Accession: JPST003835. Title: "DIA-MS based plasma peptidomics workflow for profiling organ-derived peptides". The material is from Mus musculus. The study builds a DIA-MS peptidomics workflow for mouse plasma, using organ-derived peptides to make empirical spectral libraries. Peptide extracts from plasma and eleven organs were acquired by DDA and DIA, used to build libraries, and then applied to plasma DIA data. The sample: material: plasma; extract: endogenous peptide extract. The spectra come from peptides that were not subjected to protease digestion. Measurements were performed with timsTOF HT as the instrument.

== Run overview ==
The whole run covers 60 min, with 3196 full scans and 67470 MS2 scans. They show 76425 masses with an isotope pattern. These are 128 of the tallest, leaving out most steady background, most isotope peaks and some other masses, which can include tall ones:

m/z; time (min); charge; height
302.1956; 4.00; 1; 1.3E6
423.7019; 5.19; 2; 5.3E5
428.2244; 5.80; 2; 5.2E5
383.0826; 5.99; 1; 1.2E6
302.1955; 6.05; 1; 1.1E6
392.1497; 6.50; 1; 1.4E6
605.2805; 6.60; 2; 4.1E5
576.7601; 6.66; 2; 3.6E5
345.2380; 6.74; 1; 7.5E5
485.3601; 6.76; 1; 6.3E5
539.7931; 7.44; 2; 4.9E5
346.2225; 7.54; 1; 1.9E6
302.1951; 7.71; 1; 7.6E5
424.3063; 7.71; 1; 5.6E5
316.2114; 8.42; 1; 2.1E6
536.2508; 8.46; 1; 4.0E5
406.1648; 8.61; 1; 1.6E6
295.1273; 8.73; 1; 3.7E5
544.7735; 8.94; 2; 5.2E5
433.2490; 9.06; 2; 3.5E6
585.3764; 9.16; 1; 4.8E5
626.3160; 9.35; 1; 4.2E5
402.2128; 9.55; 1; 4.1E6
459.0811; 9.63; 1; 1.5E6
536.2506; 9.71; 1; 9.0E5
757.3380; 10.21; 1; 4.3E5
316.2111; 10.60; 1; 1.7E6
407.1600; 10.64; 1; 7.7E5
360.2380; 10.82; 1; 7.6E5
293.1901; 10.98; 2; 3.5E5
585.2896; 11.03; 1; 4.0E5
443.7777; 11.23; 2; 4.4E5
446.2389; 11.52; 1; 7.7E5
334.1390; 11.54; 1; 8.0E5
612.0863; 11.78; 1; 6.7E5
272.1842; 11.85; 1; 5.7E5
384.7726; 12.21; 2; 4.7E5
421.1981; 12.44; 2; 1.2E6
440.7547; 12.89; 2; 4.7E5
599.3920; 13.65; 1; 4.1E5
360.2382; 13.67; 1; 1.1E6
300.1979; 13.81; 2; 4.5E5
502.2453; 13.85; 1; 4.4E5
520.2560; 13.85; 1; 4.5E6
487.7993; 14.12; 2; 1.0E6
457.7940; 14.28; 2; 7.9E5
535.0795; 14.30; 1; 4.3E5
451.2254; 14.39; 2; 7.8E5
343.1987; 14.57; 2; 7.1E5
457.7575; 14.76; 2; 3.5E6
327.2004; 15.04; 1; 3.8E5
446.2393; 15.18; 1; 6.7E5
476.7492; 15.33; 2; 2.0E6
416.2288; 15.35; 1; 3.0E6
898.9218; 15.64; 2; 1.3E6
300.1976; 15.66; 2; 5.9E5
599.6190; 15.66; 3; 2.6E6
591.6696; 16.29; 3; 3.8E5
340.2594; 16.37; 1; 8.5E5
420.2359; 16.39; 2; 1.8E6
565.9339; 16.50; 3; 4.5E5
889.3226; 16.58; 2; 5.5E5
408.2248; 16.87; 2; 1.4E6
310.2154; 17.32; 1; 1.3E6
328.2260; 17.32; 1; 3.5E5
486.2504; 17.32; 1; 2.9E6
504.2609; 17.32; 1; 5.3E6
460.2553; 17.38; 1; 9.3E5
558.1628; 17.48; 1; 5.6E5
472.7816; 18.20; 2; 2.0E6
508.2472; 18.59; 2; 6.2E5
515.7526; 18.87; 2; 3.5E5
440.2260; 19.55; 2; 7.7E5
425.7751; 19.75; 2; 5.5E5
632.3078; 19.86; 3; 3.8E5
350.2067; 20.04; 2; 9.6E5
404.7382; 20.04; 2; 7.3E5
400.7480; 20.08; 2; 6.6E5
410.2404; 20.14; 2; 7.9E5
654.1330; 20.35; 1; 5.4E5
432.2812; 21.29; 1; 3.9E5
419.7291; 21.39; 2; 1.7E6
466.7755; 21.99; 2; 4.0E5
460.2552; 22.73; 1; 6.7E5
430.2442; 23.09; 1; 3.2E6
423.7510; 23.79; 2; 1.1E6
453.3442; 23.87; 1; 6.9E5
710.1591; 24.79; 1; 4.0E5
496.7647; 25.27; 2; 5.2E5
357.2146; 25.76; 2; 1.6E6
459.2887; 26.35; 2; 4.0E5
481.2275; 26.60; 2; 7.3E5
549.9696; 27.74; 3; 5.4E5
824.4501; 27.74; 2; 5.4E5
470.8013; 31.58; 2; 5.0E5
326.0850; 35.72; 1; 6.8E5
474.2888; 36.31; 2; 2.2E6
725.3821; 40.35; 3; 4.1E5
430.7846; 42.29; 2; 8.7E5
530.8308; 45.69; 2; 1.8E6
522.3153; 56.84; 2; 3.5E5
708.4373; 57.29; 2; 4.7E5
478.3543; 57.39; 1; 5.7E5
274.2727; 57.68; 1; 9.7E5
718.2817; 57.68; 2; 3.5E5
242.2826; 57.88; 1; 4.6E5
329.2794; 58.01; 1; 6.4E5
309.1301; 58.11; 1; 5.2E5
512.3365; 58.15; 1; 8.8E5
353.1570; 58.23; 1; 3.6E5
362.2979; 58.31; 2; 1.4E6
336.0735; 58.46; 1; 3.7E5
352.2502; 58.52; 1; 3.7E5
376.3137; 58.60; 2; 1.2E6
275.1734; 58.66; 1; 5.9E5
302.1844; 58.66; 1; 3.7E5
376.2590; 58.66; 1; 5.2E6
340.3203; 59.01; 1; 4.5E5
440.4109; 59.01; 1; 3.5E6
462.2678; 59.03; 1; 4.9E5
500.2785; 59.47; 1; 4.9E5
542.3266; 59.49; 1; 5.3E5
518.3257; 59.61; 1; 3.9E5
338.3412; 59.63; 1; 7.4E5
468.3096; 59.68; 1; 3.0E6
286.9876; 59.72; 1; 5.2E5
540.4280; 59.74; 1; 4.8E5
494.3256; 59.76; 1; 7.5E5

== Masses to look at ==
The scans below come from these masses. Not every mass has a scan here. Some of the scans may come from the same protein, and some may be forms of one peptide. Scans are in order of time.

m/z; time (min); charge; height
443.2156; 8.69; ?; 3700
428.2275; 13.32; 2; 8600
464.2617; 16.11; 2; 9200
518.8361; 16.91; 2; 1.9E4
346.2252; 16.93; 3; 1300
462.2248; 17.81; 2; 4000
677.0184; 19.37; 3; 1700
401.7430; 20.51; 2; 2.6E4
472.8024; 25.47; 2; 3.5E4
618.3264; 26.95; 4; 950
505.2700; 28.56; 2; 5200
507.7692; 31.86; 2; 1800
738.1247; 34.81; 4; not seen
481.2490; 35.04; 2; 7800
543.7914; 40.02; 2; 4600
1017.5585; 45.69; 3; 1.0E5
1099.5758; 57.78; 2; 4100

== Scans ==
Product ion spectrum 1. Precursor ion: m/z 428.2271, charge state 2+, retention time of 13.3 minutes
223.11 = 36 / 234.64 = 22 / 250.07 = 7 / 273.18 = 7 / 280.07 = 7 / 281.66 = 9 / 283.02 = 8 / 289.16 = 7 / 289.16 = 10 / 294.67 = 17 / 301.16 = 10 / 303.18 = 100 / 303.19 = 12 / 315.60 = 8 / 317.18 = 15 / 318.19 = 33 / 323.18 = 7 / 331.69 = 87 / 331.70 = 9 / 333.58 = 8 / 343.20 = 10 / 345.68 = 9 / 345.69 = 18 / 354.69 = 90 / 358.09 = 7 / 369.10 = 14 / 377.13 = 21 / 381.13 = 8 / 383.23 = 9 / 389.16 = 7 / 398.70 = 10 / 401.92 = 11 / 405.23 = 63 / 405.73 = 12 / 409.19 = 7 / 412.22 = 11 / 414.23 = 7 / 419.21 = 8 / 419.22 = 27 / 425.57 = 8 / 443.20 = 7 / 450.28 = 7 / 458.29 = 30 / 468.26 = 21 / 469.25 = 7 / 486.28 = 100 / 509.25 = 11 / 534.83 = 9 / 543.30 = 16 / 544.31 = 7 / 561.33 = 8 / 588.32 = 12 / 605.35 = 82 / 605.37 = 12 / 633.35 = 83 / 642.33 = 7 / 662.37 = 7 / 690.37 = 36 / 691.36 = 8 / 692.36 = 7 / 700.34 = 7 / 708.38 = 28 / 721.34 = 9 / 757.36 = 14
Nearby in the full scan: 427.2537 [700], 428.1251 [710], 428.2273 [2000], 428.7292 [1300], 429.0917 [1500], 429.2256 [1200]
Fragment ions:
223.11 y2 +GF
642.33 y6
301.16 b3 +RGS
486.28 b5 +KG
633.35 b6 +F
317.18 b6 2+
690.37 b7 +G
345.69 b7 2+
409.19 y4-H2O
412.22 b4-NH3
468.26 b5-H2O
469.25 b5-NH3
234.64 b5-H2O 2+
458.29 a5
605.35 a6
662.37 a7
419.22 precursor-H2O 2+
Call: RGSKGFGF (confidence 50%) or GRSKGFGF (confidence 20%)
The fragments do not clearly separate these candidates.
Source protein: RNA binding protein fox-1 homolog 1 (Rbfox1, Q9JJ43) (or a close relative), if the peptide is right

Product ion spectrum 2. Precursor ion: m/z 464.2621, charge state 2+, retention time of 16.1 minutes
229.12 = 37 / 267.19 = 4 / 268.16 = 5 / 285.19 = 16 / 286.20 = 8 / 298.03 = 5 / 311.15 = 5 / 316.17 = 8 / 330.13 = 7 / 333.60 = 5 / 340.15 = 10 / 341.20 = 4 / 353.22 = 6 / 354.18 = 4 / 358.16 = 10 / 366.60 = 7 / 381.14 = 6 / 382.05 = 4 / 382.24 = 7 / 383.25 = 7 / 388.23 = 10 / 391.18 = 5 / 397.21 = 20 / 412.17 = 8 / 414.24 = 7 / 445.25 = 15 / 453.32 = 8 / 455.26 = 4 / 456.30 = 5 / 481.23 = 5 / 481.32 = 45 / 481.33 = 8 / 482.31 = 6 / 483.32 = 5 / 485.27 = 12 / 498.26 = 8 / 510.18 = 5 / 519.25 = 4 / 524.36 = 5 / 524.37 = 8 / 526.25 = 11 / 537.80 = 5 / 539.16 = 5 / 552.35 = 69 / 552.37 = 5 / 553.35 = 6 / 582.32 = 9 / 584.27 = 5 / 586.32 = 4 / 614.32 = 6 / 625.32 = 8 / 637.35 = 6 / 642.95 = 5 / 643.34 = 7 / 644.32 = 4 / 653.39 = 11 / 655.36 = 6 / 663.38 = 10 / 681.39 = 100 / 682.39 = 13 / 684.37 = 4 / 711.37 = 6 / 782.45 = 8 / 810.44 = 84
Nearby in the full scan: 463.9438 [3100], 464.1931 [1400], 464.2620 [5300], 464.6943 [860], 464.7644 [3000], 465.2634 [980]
Fragment ions:
643.34 y6
285.19 b3 +KGV
382.24 b4 +P
481.32 b5 +V
552.35 b6 +A
681.39 b7 +E
341.20 b7 2+
810.44 b8 +E
229.12 y2-H2O
358.16 y3-H2O
625.32 y6-H2O
268.16 b3-NH3
663.38 b7-H2O
397.21 b8-NH3 2+
453.32 a5
524.36 a6
653.39 a7
455.26 precursor-H2O 2+
353.22 internal-GVPV
526.25 internal-PVAEE
Call: KGVPVAEEV (confidence 99%)
Source protein: AP-3 complex subunit delta-1 (Ap3d1, O54774)

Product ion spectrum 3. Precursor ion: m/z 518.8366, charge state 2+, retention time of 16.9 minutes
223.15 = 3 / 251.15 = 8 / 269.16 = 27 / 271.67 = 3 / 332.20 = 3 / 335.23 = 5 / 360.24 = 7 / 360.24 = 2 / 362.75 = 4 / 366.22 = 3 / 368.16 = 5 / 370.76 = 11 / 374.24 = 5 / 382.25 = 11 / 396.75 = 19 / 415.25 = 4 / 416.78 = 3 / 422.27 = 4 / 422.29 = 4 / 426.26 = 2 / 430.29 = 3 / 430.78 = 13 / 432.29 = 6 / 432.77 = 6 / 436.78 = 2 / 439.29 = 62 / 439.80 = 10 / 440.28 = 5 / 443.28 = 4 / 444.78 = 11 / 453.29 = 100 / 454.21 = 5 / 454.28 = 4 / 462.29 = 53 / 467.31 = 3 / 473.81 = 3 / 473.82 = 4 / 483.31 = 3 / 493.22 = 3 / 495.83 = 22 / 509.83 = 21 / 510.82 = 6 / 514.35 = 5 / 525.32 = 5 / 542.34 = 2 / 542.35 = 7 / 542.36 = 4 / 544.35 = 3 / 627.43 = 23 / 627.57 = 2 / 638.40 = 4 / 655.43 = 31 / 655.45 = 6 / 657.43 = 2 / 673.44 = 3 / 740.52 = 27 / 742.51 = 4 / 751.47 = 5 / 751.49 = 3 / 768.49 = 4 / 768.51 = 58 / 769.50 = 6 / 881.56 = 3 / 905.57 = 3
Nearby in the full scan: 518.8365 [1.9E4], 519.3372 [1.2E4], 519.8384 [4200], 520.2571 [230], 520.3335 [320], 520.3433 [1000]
Fragment ions:
269.16 y2 +HL
382.25 y3 +L
443.28 b4
542.34 b5 +V
271.67 b5 2+
655.43 b6 +I
768.51 b7 +L
905.57 b8 +H
453.29 b8 2+
525.32 b5-NH3
638.40 b6-NH3
751.49 b7-NH3
444.78 b8-NH3 2+
627.43 a6
740.52 a7
509.83 precursor-H2O 2+
Call: RGTKVILHL (confidence 98%)
Source protein: Heat shock protein HSP 90-alpha (Hsp90aa1, P07901) (or a close relative)

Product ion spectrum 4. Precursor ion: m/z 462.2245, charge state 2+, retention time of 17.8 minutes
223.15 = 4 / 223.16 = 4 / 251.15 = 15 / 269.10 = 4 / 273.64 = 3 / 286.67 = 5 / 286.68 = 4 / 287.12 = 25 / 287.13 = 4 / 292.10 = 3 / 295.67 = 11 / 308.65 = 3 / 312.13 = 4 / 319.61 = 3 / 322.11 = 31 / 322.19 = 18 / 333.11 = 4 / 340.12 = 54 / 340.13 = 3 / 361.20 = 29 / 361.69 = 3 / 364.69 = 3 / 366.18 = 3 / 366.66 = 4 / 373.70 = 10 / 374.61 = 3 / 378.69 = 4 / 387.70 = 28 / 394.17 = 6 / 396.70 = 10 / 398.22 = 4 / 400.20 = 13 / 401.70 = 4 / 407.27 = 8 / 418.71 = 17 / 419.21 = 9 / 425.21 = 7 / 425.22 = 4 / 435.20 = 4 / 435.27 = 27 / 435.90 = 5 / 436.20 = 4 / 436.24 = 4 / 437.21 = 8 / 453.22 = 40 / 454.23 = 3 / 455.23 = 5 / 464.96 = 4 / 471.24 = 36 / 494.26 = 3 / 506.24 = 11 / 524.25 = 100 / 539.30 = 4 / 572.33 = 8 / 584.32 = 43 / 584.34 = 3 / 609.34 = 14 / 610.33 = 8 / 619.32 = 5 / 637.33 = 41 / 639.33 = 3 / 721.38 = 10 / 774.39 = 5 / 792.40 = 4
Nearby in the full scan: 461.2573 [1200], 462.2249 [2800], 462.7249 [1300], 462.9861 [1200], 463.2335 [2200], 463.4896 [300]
Fragment ions:
287.12 y2 +HM
400.20 y3 +L
471.24 y4 +A
584.32 y5 +L
721.38 y6 +H
361.20 y6 2+
418.71 y7 2+ +D
340.12 b3 +SDH
453.22 b4 +L
524.25 b5 +A
637.33 b6 +L
774.39 b7 +H
387.70 b7 2+
322.11 b3-H2O
435.20 b4-H2O
506.24 b5-H2O
619.32 b6-H2O
378.69 b7-H2O 2+
312.13 a3
223.16 internal-HL-CO
251.15 internal-HL
322.19 internal-HLA
366.18 internal-DHL
435.27 internal-HLAL
437.21 internal-DHLA
Call: SDHLALHM (confidence 99%)
Source protein: Krueppel-like factor 1 (Klf1, P46099) (or a close relative)

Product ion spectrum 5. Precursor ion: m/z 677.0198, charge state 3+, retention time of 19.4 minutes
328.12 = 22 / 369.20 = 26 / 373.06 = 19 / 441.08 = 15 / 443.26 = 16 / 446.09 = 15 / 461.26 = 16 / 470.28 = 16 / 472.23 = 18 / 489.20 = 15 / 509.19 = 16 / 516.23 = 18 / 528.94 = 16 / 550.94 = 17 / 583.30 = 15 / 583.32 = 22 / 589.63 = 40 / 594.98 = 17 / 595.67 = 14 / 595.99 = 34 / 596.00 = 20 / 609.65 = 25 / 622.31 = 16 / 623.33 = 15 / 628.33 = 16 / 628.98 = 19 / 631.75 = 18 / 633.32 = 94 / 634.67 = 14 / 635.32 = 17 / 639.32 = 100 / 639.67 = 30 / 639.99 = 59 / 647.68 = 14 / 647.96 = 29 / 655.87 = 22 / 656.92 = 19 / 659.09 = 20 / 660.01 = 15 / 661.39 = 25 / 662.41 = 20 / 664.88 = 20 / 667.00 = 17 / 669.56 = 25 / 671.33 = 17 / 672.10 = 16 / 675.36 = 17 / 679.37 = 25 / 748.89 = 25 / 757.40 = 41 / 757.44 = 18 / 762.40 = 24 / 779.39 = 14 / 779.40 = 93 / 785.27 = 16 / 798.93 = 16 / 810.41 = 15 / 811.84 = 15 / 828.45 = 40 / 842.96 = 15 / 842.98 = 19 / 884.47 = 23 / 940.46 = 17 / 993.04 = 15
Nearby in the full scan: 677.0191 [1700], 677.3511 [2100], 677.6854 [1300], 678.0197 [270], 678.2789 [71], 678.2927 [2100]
Fragment ions:
472.23 y4
757.40 y13 2+
516.23 b5
779.40 b14 2+
655.87 y11-NH3 2+
748.89 y13-NH3 2+
884.47 y16-NH3 2+
328.12 b3-H2O
940.46 b17-H2O 2+
671.33 precursor-NH3 3+
Call: [Acetyl]-SDTAVADTRRLNSKPQDL (confidence 60%)
Source protein: Sorting nexin-12 (Snx12, O70493), if the peptide is right

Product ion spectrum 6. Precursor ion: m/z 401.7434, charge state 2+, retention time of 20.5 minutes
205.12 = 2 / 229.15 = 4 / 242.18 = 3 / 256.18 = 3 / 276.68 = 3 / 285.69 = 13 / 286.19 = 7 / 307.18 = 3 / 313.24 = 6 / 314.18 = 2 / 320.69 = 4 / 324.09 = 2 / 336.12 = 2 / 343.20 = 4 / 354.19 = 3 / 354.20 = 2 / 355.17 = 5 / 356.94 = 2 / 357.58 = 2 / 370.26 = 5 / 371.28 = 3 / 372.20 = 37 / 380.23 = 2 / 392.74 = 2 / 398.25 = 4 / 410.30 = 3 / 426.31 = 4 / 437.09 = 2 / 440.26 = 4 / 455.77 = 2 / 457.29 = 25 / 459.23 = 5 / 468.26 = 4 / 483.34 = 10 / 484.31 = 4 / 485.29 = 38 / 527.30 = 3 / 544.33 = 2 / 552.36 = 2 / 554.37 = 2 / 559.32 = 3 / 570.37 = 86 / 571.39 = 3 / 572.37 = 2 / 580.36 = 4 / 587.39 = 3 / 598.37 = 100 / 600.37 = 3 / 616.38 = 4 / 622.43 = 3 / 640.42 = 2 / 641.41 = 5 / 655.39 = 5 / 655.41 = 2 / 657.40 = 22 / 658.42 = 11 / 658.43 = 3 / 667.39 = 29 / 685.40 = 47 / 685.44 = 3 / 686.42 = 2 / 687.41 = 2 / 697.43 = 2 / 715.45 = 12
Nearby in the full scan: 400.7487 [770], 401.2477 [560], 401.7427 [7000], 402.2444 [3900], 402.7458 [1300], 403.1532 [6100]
Fragment ions:
205.12 y2 +SV
587.39 y5 +RLI
658.42 y6 +A
715.45 y7 +G
372.20 b4
485.29 b5 +L
598.37 b6 +I
685.40 b7 +S
343.20 b7 2+
285.69 y5-NH3 2+
640.42 y6-H2O
641.41 y6-NH3
697.43 y7-H2O
354.19 b4-H2O
355.17 b4-NH3
468.26 b5-NH3
580.36 b6-H2O
667.39 b7-H2O
457.29 a5
570.37 a6
657.40 a7
392.74 precursor-H2O 2+
398.25 internal-GARL
Call: SGARLISV (confidence 98%)
Source protein: Actin-related protein 2/3 complex subunit 1A (Arpc1a, Q9R0Q6)

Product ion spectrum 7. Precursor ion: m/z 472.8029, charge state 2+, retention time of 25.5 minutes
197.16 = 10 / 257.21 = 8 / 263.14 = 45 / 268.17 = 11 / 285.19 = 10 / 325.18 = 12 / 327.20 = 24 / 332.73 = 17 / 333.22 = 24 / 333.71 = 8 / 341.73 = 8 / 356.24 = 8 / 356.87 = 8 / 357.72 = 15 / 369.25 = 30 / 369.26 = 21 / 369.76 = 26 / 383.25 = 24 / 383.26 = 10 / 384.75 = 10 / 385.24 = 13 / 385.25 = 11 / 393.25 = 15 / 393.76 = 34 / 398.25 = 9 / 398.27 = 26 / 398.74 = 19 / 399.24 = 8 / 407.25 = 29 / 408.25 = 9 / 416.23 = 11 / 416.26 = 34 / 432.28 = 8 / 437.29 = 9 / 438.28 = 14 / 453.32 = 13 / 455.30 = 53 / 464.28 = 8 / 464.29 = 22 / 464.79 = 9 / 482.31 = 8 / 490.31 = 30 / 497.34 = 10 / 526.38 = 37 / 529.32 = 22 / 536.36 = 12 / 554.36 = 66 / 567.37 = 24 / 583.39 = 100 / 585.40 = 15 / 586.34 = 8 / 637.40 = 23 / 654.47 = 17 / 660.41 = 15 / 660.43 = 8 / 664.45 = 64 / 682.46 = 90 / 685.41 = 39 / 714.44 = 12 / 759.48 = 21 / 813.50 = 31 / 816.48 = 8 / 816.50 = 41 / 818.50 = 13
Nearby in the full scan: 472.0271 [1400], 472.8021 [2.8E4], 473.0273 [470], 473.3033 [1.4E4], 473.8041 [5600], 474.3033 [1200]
Fragment ions:
263.14 y2 +MI
490.31 y4 +KV
660.41 y6 +GL
759.48 y7 +V
816.50 y8 +G
285.19 b3 +KGV
455.30 b5 +GL
583.39 b6 +K
682.46 b7 +V
341.73 b7 2+
813.50 b8 +M
407.25 b8 2+
268.17 b3-NH3
325.18 b4-NH3
437.29 b5-H2O
438.28 b5-NH3
664.45 b7-H2O
332.73 b7-H2O 2+
333.22 b7-NH3 2+
398.25 b8-H2O 2+
398.74 b8-NH3 2+
654.47 a7
464.29 precursor-NH3 2+
327.20 internal-GVGL
398.27 internal-VGLK
Call: KGVGLKVMI (confidence 99%)
Source protein: Sorbitol dehydrogenase (Sord, Q64442)

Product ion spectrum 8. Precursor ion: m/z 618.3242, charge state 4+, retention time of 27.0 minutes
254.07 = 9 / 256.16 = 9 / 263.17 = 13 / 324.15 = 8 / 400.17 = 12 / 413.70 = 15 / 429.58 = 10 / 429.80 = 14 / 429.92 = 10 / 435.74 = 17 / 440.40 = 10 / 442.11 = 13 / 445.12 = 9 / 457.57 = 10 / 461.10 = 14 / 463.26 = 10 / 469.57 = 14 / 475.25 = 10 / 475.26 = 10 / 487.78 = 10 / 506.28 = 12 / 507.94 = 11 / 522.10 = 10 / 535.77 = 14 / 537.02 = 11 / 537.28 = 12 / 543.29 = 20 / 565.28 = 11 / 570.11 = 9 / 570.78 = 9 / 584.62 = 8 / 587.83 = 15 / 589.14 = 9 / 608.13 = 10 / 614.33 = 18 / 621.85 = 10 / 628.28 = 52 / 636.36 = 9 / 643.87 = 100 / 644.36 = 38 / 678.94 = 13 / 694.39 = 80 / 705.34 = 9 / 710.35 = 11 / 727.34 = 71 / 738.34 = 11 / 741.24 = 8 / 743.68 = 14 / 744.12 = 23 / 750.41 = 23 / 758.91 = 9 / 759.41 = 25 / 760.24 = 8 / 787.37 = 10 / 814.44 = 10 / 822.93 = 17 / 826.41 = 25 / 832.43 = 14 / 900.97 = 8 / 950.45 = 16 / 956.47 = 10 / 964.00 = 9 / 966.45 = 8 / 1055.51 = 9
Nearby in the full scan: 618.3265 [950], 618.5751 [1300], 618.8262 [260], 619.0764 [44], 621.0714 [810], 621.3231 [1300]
Fragment ions:
643.87 y12 2+
429.58 y12 3+
694.39 y13 2+ +T
463.26 y13 3+
758.91 y14 2+ +E
506.28 y14 3+
822.93 y15 2+ +Q
400.17 b3 +DHF
628.28 b5 +LD
727.34 b6 +V
826.41 b7 +V
413.70 b7 2+
814.44 y15-NH3 2+
475.25 internal-FLDV
429.92 y12 3+ iso1
Call: DHFLDVVQETPTDVGKARSSRI (confidence 90%)
Source protein: Sushi, von Willebrand factor type A, EGF and pentraxin domain-containing protein 1 (Svep1, A2AVA0)

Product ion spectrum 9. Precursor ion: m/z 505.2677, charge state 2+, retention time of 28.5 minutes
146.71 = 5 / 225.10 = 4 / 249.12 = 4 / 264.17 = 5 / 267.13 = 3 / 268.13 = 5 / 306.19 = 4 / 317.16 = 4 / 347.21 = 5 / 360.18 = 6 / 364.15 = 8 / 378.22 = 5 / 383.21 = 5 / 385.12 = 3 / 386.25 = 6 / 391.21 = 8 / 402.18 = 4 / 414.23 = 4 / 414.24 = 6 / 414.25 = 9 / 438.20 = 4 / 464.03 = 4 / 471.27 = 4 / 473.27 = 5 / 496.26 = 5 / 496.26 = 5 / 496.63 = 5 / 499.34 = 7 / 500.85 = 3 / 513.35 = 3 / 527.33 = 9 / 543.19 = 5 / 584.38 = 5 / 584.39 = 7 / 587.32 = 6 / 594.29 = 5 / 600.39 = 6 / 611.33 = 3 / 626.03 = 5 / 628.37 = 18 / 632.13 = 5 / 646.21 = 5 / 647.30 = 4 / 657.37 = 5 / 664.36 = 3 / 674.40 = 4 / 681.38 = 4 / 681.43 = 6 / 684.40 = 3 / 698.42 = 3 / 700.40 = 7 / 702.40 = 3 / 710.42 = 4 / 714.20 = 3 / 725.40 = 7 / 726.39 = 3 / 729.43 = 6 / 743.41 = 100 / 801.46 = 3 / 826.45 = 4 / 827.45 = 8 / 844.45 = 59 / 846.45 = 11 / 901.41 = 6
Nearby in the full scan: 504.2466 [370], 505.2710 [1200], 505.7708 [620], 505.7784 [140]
Fragment ions:
267.13 y2 +TF
414.24 b4
527.33 b5 +L
264.17 b5 2+
628.37 b6 +T
743.41 b7 +D
844.45 b8 +T
249.12 y2-H2O
364.15 y3-H2O
725.40 b7-H2O
726.39 b7-NH3
826.45 b8-H2O
499.34 a5
496.26 precursor-H2O 2+
Call: SGLRLTDTF (confidence 95%)
Source protein: Trafficking protein particle complex subunit 13 (Trappc13, Q3TIR1)

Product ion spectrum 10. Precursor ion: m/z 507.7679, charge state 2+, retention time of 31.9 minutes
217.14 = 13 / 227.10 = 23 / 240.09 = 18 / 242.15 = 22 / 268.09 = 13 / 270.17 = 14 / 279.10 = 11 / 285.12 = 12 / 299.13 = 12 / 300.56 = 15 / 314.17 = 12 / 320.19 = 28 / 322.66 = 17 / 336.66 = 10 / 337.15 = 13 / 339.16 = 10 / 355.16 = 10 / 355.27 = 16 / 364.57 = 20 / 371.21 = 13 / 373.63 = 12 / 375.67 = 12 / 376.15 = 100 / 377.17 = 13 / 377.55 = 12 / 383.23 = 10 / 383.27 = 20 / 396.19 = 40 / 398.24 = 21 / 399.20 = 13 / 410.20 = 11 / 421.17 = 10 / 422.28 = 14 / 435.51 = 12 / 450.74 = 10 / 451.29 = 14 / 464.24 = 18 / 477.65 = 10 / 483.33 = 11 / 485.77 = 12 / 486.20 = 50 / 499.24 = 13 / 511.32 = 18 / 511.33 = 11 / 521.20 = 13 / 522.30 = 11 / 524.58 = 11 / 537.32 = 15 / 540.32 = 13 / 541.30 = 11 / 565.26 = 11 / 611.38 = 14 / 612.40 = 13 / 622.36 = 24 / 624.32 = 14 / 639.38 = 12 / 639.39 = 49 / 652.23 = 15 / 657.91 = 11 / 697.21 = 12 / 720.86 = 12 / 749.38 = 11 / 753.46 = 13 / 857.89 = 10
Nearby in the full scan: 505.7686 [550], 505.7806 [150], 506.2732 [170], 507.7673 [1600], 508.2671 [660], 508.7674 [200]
Fragment ions:
279.10 y2 +EM
376.15 y3 +P
383.27 b4
511.32 b5 +Q
639.38 b6 +Q
486.20 y4-H2O
622.36 b6-NH3
355.27 a4
483.33 a5
Call: VGLLQQPEM (confidence 80%)
Source protein: Dynein axonemal assembly factor 9 (Dnaaf9, Q7TT23), if the peptide is right

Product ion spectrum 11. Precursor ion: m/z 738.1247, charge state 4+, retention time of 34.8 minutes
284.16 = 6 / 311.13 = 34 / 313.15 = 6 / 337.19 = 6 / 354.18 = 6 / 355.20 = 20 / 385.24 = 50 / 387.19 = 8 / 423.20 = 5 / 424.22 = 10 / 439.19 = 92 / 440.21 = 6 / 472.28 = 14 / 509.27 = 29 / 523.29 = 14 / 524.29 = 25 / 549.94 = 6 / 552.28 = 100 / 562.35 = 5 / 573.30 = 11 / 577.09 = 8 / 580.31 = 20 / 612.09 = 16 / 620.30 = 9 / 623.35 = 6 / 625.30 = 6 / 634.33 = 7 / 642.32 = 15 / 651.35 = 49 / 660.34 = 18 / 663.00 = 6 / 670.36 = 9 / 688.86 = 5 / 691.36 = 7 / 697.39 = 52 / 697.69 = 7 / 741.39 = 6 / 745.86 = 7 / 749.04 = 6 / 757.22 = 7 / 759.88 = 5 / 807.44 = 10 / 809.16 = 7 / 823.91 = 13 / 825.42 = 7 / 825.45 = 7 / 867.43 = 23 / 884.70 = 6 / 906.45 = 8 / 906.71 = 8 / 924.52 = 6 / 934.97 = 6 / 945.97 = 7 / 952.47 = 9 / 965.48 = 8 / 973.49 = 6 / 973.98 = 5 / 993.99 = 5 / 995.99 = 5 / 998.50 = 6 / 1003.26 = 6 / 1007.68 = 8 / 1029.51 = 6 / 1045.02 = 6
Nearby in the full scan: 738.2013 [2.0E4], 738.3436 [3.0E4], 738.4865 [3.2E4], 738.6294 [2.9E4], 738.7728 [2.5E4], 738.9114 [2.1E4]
Fragment ions: -
Call: unidentified

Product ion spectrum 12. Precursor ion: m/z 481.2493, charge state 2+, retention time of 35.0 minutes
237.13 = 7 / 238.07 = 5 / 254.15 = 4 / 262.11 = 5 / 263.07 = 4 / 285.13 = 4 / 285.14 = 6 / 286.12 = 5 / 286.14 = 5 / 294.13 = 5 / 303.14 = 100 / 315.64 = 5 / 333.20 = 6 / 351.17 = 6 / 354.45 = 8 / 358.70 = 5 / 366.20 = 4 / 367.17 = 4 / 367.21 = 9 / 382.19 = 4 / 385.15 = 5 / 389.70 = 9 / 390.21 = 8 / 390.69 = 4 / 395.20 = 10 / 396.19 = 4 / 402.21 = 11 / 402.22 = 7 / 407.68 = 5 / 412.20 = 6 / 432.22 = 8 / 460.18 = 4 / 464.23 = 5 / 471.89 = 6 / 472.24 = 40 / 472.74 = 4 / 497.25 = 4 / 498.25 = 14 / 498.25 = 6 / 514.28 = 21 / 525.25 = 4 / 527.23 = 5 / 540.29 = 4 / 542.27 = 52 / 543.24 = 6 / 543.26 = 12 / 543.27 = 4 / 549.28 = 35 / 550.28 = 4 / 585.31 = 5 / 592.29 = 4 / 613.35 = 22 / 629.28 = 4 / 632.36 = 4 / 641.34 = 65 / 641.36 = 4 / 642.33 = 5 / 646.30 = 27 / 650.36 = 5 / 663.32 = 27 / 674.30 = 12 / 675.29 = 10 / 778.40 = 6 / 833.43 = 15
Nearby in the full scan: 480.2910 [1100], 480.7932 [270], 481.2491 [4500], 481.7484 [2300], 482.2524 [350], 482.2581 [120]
Fragment ions:
303.14 y2 +HF
402.21 y3 +V
549.28 y4 +F
663.32 y5 +N
833.43 y7 +GL
285.13 y2-H2O
646.30 y5-NH3
395.20 b4-H2O
396.19 b4-NH3
542.27 b5-H2O
543.26 b5-NH3
641.34 b6-H2O
642.33 b6-NH3
778.40 b7-H2O
389.70 b7-H2O 2+
472.24 precursor-H2O 2+
472.74 precursor-NH3 2+
237.13 internal-VH
432.22 internal-GLNF
498.25 internal-NFVH
Call: QGLNFVHF (confidence 99%)
Source protein: Deoxyribonuclease-2-beta (Dnase2b, Q9QY48)

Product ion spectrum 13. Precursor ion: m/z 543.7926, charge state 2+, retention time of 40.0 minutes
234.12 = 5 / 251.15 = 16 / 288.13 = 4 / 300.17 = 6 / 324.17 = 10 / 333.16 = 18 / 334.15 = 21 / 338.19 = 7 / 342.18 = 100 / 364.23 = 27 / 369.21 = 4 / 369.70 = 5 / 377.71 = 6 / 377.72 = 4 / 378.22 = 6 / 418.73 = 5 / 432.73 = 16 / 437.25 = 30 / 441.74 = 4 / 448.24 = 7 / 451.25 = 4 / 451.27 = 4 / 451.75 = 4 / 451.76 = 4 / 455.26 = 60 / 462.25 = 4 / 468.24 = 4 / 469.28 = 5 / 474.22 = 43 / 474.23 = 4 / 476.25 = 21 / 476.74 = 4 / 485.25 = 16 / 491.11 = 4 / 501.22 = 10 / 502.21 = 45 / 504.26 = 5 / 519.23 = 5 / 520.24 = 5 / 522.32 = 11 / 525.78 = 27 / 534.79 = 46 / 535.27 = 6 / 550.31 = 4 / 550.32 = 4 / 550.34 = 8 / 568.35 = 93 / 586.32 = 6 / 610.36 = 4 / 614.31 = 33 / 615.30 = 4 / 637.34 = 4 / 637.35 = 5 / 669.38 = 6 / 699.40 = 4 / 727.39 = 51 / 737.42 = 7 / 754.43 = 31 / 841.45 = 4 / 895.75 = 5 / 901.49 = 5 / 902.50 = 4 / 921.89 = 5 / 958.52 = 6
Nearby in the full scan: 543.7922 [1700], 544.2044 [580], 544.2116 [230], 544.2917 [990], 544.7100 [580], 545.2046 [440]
Fragment ions:
342.18 y3 +HSV
455.26 y4 +I
568.35 y5 +L
754.43 y6 +W
377.71 y6 2+
901.49 y7 +F
451.25 y7 2+
958.52 y8 +G
333.16 b3 +QGF
519.23 b4 +W
441.74 b7 2+ +LIH
485.25 b8 2+ +S
324.17 y3-H2O
437.25 y4-H2O
550.34 y5-H2O
501.22 b4-H2O
502.21 b4-NH3
614.31 b5-H2O
615.30 b5-NH3
727.39 b6-H2O
432.73 b7-H2O 2+
476.25 b8-H2O 2+
476.74 b8-NH3 2+
534.79 precursor-H2O 2+
535.27 precursor-NH3 2+
300.17 internal-WL
334.15 internal-FW
364.23 internal-LIH
451.27 internal-LIHS
504.26 internal-GFWL
550.32 internal-WLIH
451.76 y7 2+ iso1
Call: QGFWLIHSV (confidence 99%)
Source protein: Deoxyribonuclease-2-beta (Dnase2b, Q9QY48)

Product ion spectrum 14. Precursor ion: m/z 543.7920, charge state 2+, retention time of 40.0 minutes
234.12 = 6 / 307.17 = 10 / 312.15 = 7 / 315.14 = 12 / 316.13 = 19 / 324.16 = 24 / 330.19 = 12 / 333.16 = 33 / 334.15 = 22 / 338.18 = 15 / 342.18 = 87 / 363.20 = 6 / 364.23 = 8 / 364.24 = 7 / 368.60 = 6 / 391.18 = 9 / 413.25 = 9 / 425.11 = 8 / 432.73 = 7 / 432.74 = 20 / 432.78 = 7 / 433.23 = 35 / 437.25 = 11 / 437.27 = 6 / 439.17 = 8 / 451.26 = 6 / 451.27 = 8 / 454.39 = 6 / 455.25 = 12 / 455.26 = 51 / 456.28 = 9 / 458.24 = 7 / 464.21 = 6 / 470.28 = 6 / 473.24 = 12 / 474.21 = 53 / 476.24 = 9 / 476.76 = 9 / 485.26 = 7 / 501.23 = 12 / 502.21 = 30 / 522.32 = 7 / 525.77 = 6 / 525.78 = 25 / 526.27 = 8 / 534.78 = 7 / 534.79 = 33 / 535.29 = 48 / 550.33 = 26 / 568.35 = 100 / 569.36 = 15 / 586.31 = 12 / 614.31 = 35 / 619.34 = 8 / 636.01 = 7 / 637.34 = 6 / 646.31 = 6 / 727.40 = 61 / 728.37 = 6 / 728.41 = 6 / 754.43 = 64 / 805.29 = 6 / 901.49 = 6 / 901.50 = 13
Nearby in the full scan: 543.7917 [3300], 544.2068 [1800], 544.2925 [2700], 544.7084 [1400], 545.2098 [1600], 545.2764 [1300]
The same precursor as scan 13 and at about the same time. Recurring here: scan 13's b3, b8 2+, y3, y4, y5, y6 and y7.
Fragment ions:
342.18 y3 +HSV
455.26 y4 +I
568.35 y5 +L
754.43 y6 +W
901.49 y7 +F
333.16 b3 +QGF
485.26 b8 2+
324.16 y3-H2O
437.25 y4-H2O
550.33 y5-H2O
315.14 b3-H2O
316.13 b3-NH3
501.23 b4-H2O
502.21 b4-NH3
614.31 b5-H2O
727.40 b6-H2O
728.37 b6-NH3
432.73 b7-H2O 2+
476.24 b8-H2O 2+
534.79 precursor-H2O 2+
334.15 internal-FW
338.18 internal-IHS
364.23 internal-LIH
391.18 internal-GFW
413.25 internal-WLI
Call: QGFWLIHSV (confidence 99%)
Source protein: Deoxyribonuclease-2-beta (Dnase2b, Q9QY48)

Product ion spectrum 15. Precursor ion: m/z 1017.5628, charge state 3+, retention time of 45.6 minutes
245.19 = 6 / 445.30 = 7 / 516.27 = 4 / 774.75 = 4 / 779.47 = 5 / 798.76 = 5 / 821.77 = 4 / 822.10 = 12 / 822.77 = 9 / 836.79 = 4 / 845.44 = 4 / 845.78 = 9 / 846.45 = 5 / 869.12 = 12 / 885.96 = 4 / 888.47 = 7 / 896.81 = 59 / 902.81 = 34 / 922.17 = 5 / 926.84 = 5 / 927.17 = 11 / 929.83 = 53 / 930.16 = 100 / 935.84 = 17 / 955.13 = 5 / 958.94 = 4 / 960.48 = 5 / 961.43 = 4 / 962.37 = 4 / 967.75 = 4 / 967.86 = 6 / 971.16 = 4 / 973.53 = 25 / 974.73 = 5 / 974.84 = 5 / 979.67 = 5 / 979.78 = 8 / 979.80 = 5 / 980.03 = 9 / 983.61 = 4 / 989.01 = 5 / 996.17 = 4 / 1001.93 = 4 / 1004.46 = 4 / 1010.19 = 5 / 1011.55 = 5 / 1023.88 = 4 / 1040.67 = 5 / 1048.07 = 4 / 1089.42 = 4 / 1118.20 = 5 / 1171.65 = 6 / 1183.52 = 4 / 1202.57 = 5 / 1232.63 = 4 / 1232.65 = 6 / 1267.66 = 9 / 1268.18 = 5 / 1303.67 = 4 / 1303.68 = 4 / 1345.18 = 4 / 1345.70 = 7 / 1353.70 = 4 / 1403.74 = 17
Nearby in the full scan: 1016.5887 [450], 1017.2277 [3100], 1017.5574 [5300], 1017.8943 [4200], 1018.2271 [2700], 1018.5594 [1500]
Fragment ions: -
Call: no peptide assigned

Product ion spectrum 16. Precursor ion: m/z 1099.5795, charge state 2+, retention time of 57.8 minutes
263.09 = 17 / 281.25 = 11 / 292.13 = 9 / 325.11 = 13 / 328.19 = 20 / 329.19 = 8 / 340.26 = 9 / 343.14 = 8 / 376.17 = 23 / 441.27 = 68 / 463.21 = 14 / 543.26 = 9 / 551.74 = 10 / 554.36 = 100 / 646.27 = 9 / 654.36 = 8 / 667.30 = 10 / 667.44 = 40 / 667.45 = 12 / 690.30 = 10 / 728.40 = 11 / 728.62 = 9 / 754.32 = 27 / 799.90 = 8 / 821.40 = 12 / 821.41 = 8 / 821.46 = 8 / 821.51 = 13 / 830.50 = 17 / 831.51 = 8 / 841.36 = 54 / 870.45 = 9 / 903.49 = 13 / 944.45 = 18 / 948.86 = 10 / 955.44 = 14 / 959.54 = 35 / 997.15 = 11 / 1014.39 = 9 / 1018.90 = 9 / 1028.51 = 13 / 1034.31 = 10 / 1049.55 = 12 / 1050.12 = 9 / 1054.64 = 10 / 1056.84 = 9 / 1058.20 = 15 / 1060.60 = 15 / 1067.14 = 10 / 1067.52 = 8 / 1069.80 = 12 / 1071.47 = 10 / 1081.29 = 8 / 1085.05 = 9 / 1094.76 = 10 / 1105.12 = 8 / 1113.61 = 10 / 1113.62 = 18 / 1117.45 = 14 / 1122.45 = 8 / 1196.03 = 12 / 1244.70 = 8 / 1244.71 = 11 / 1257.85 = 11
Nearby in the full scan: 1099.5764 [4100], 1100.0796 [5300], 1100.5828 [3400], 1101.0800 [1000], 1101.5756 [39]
Fragment ions:
376.17 y3 +LED
463.21 y4 +S
667.30 y6 +GF
754.32 y7 +S
841.36 y8 +S
1067.52 y10 +LL
328.19 b3 +DLV
441.27 b4 +I
554.36 b5 +L
667.44 b6 +L
830.50 b7 +Y
959.54 b8 +E
1060.60 b9 +T
1244.71 b11 +AL
1113.62 b10-H2O
292.13 internal-SGF
340.26 internal-ILL
Call: DLVILLYETALLSSGFSLED (confidence 99%)
Source protein: Heat shock protein HSP 90-alpha (Hsp90aa1, P07901)

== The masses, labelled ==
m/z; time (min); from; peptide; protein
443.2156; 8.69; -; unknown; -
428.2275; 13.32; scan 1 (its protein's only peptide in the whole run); RGSKGFGF (only a guess); Rbfox1 (or a close relative), if the peptide is right (rests on one peptide)
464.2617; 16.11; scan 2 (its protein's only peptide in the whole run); KGVPVAEEV; Ap3d1 (rests on one peptide)
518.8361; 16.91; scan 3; RGTKVILHL; Hsp90aa1 (or a close relative)
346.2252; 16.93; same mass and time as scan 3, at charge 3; RGTKVILHL; Hsp90aa1 (or a close relative)
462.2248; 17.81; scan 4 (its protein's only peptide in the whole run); SDHLALHM; Klf1 (or a close relative) (rests on one peptide)
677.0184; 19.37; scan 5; [Acetyl]-SDTAVADTRRLNSKPQDL (uncertain); Snx12, if the peptide is right
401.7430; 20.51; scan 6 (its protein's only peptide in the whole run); SGARLISV; Arpc1a (rests on one peptide)
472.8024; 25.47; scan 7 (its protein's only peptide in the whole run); KGVGLKVMI; Sord (rests on one peptide)
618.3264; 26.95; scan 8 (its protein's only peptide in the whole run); DHFLDVVQETPTDVGKARSSRI; Svep1 (rests on one peptide)
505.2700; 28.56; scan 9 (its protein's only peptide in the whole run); SGLRLTDTF; Trappc13 (rests on one peptide)
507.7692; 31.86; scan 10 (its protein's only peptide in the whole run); VGLLQQPEM (uncertain); Dnaaf9, if the peptide is right (rests on one peptide)
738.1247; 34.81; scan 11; unknown; -
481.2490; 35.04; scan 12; QGLNFVHF; Dnase2b
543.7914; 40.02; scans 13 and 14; QGFWLIHSV; Dnase2b
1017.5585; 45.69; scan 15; unknown; -
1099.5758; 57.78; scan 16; DLVILLYETALLSSGFSLED; Hsp90aa1

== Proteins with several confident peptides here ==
- Scans 3 and 16: 2 peptides of Heat shock protein HSP 90-alpha (Hsp90aa1, P07901). These scans cover residues 182-190 and 662-681 of its 733 residues. 1 of the peptides could also come from a close relative.
- Scans 12, 13 and 14: 2 peptides of Deoxyribonuclease-2-beta (Dnase2b, Q9QY48). These scans cover residues 132-140 and 226-233 of its 354 residues.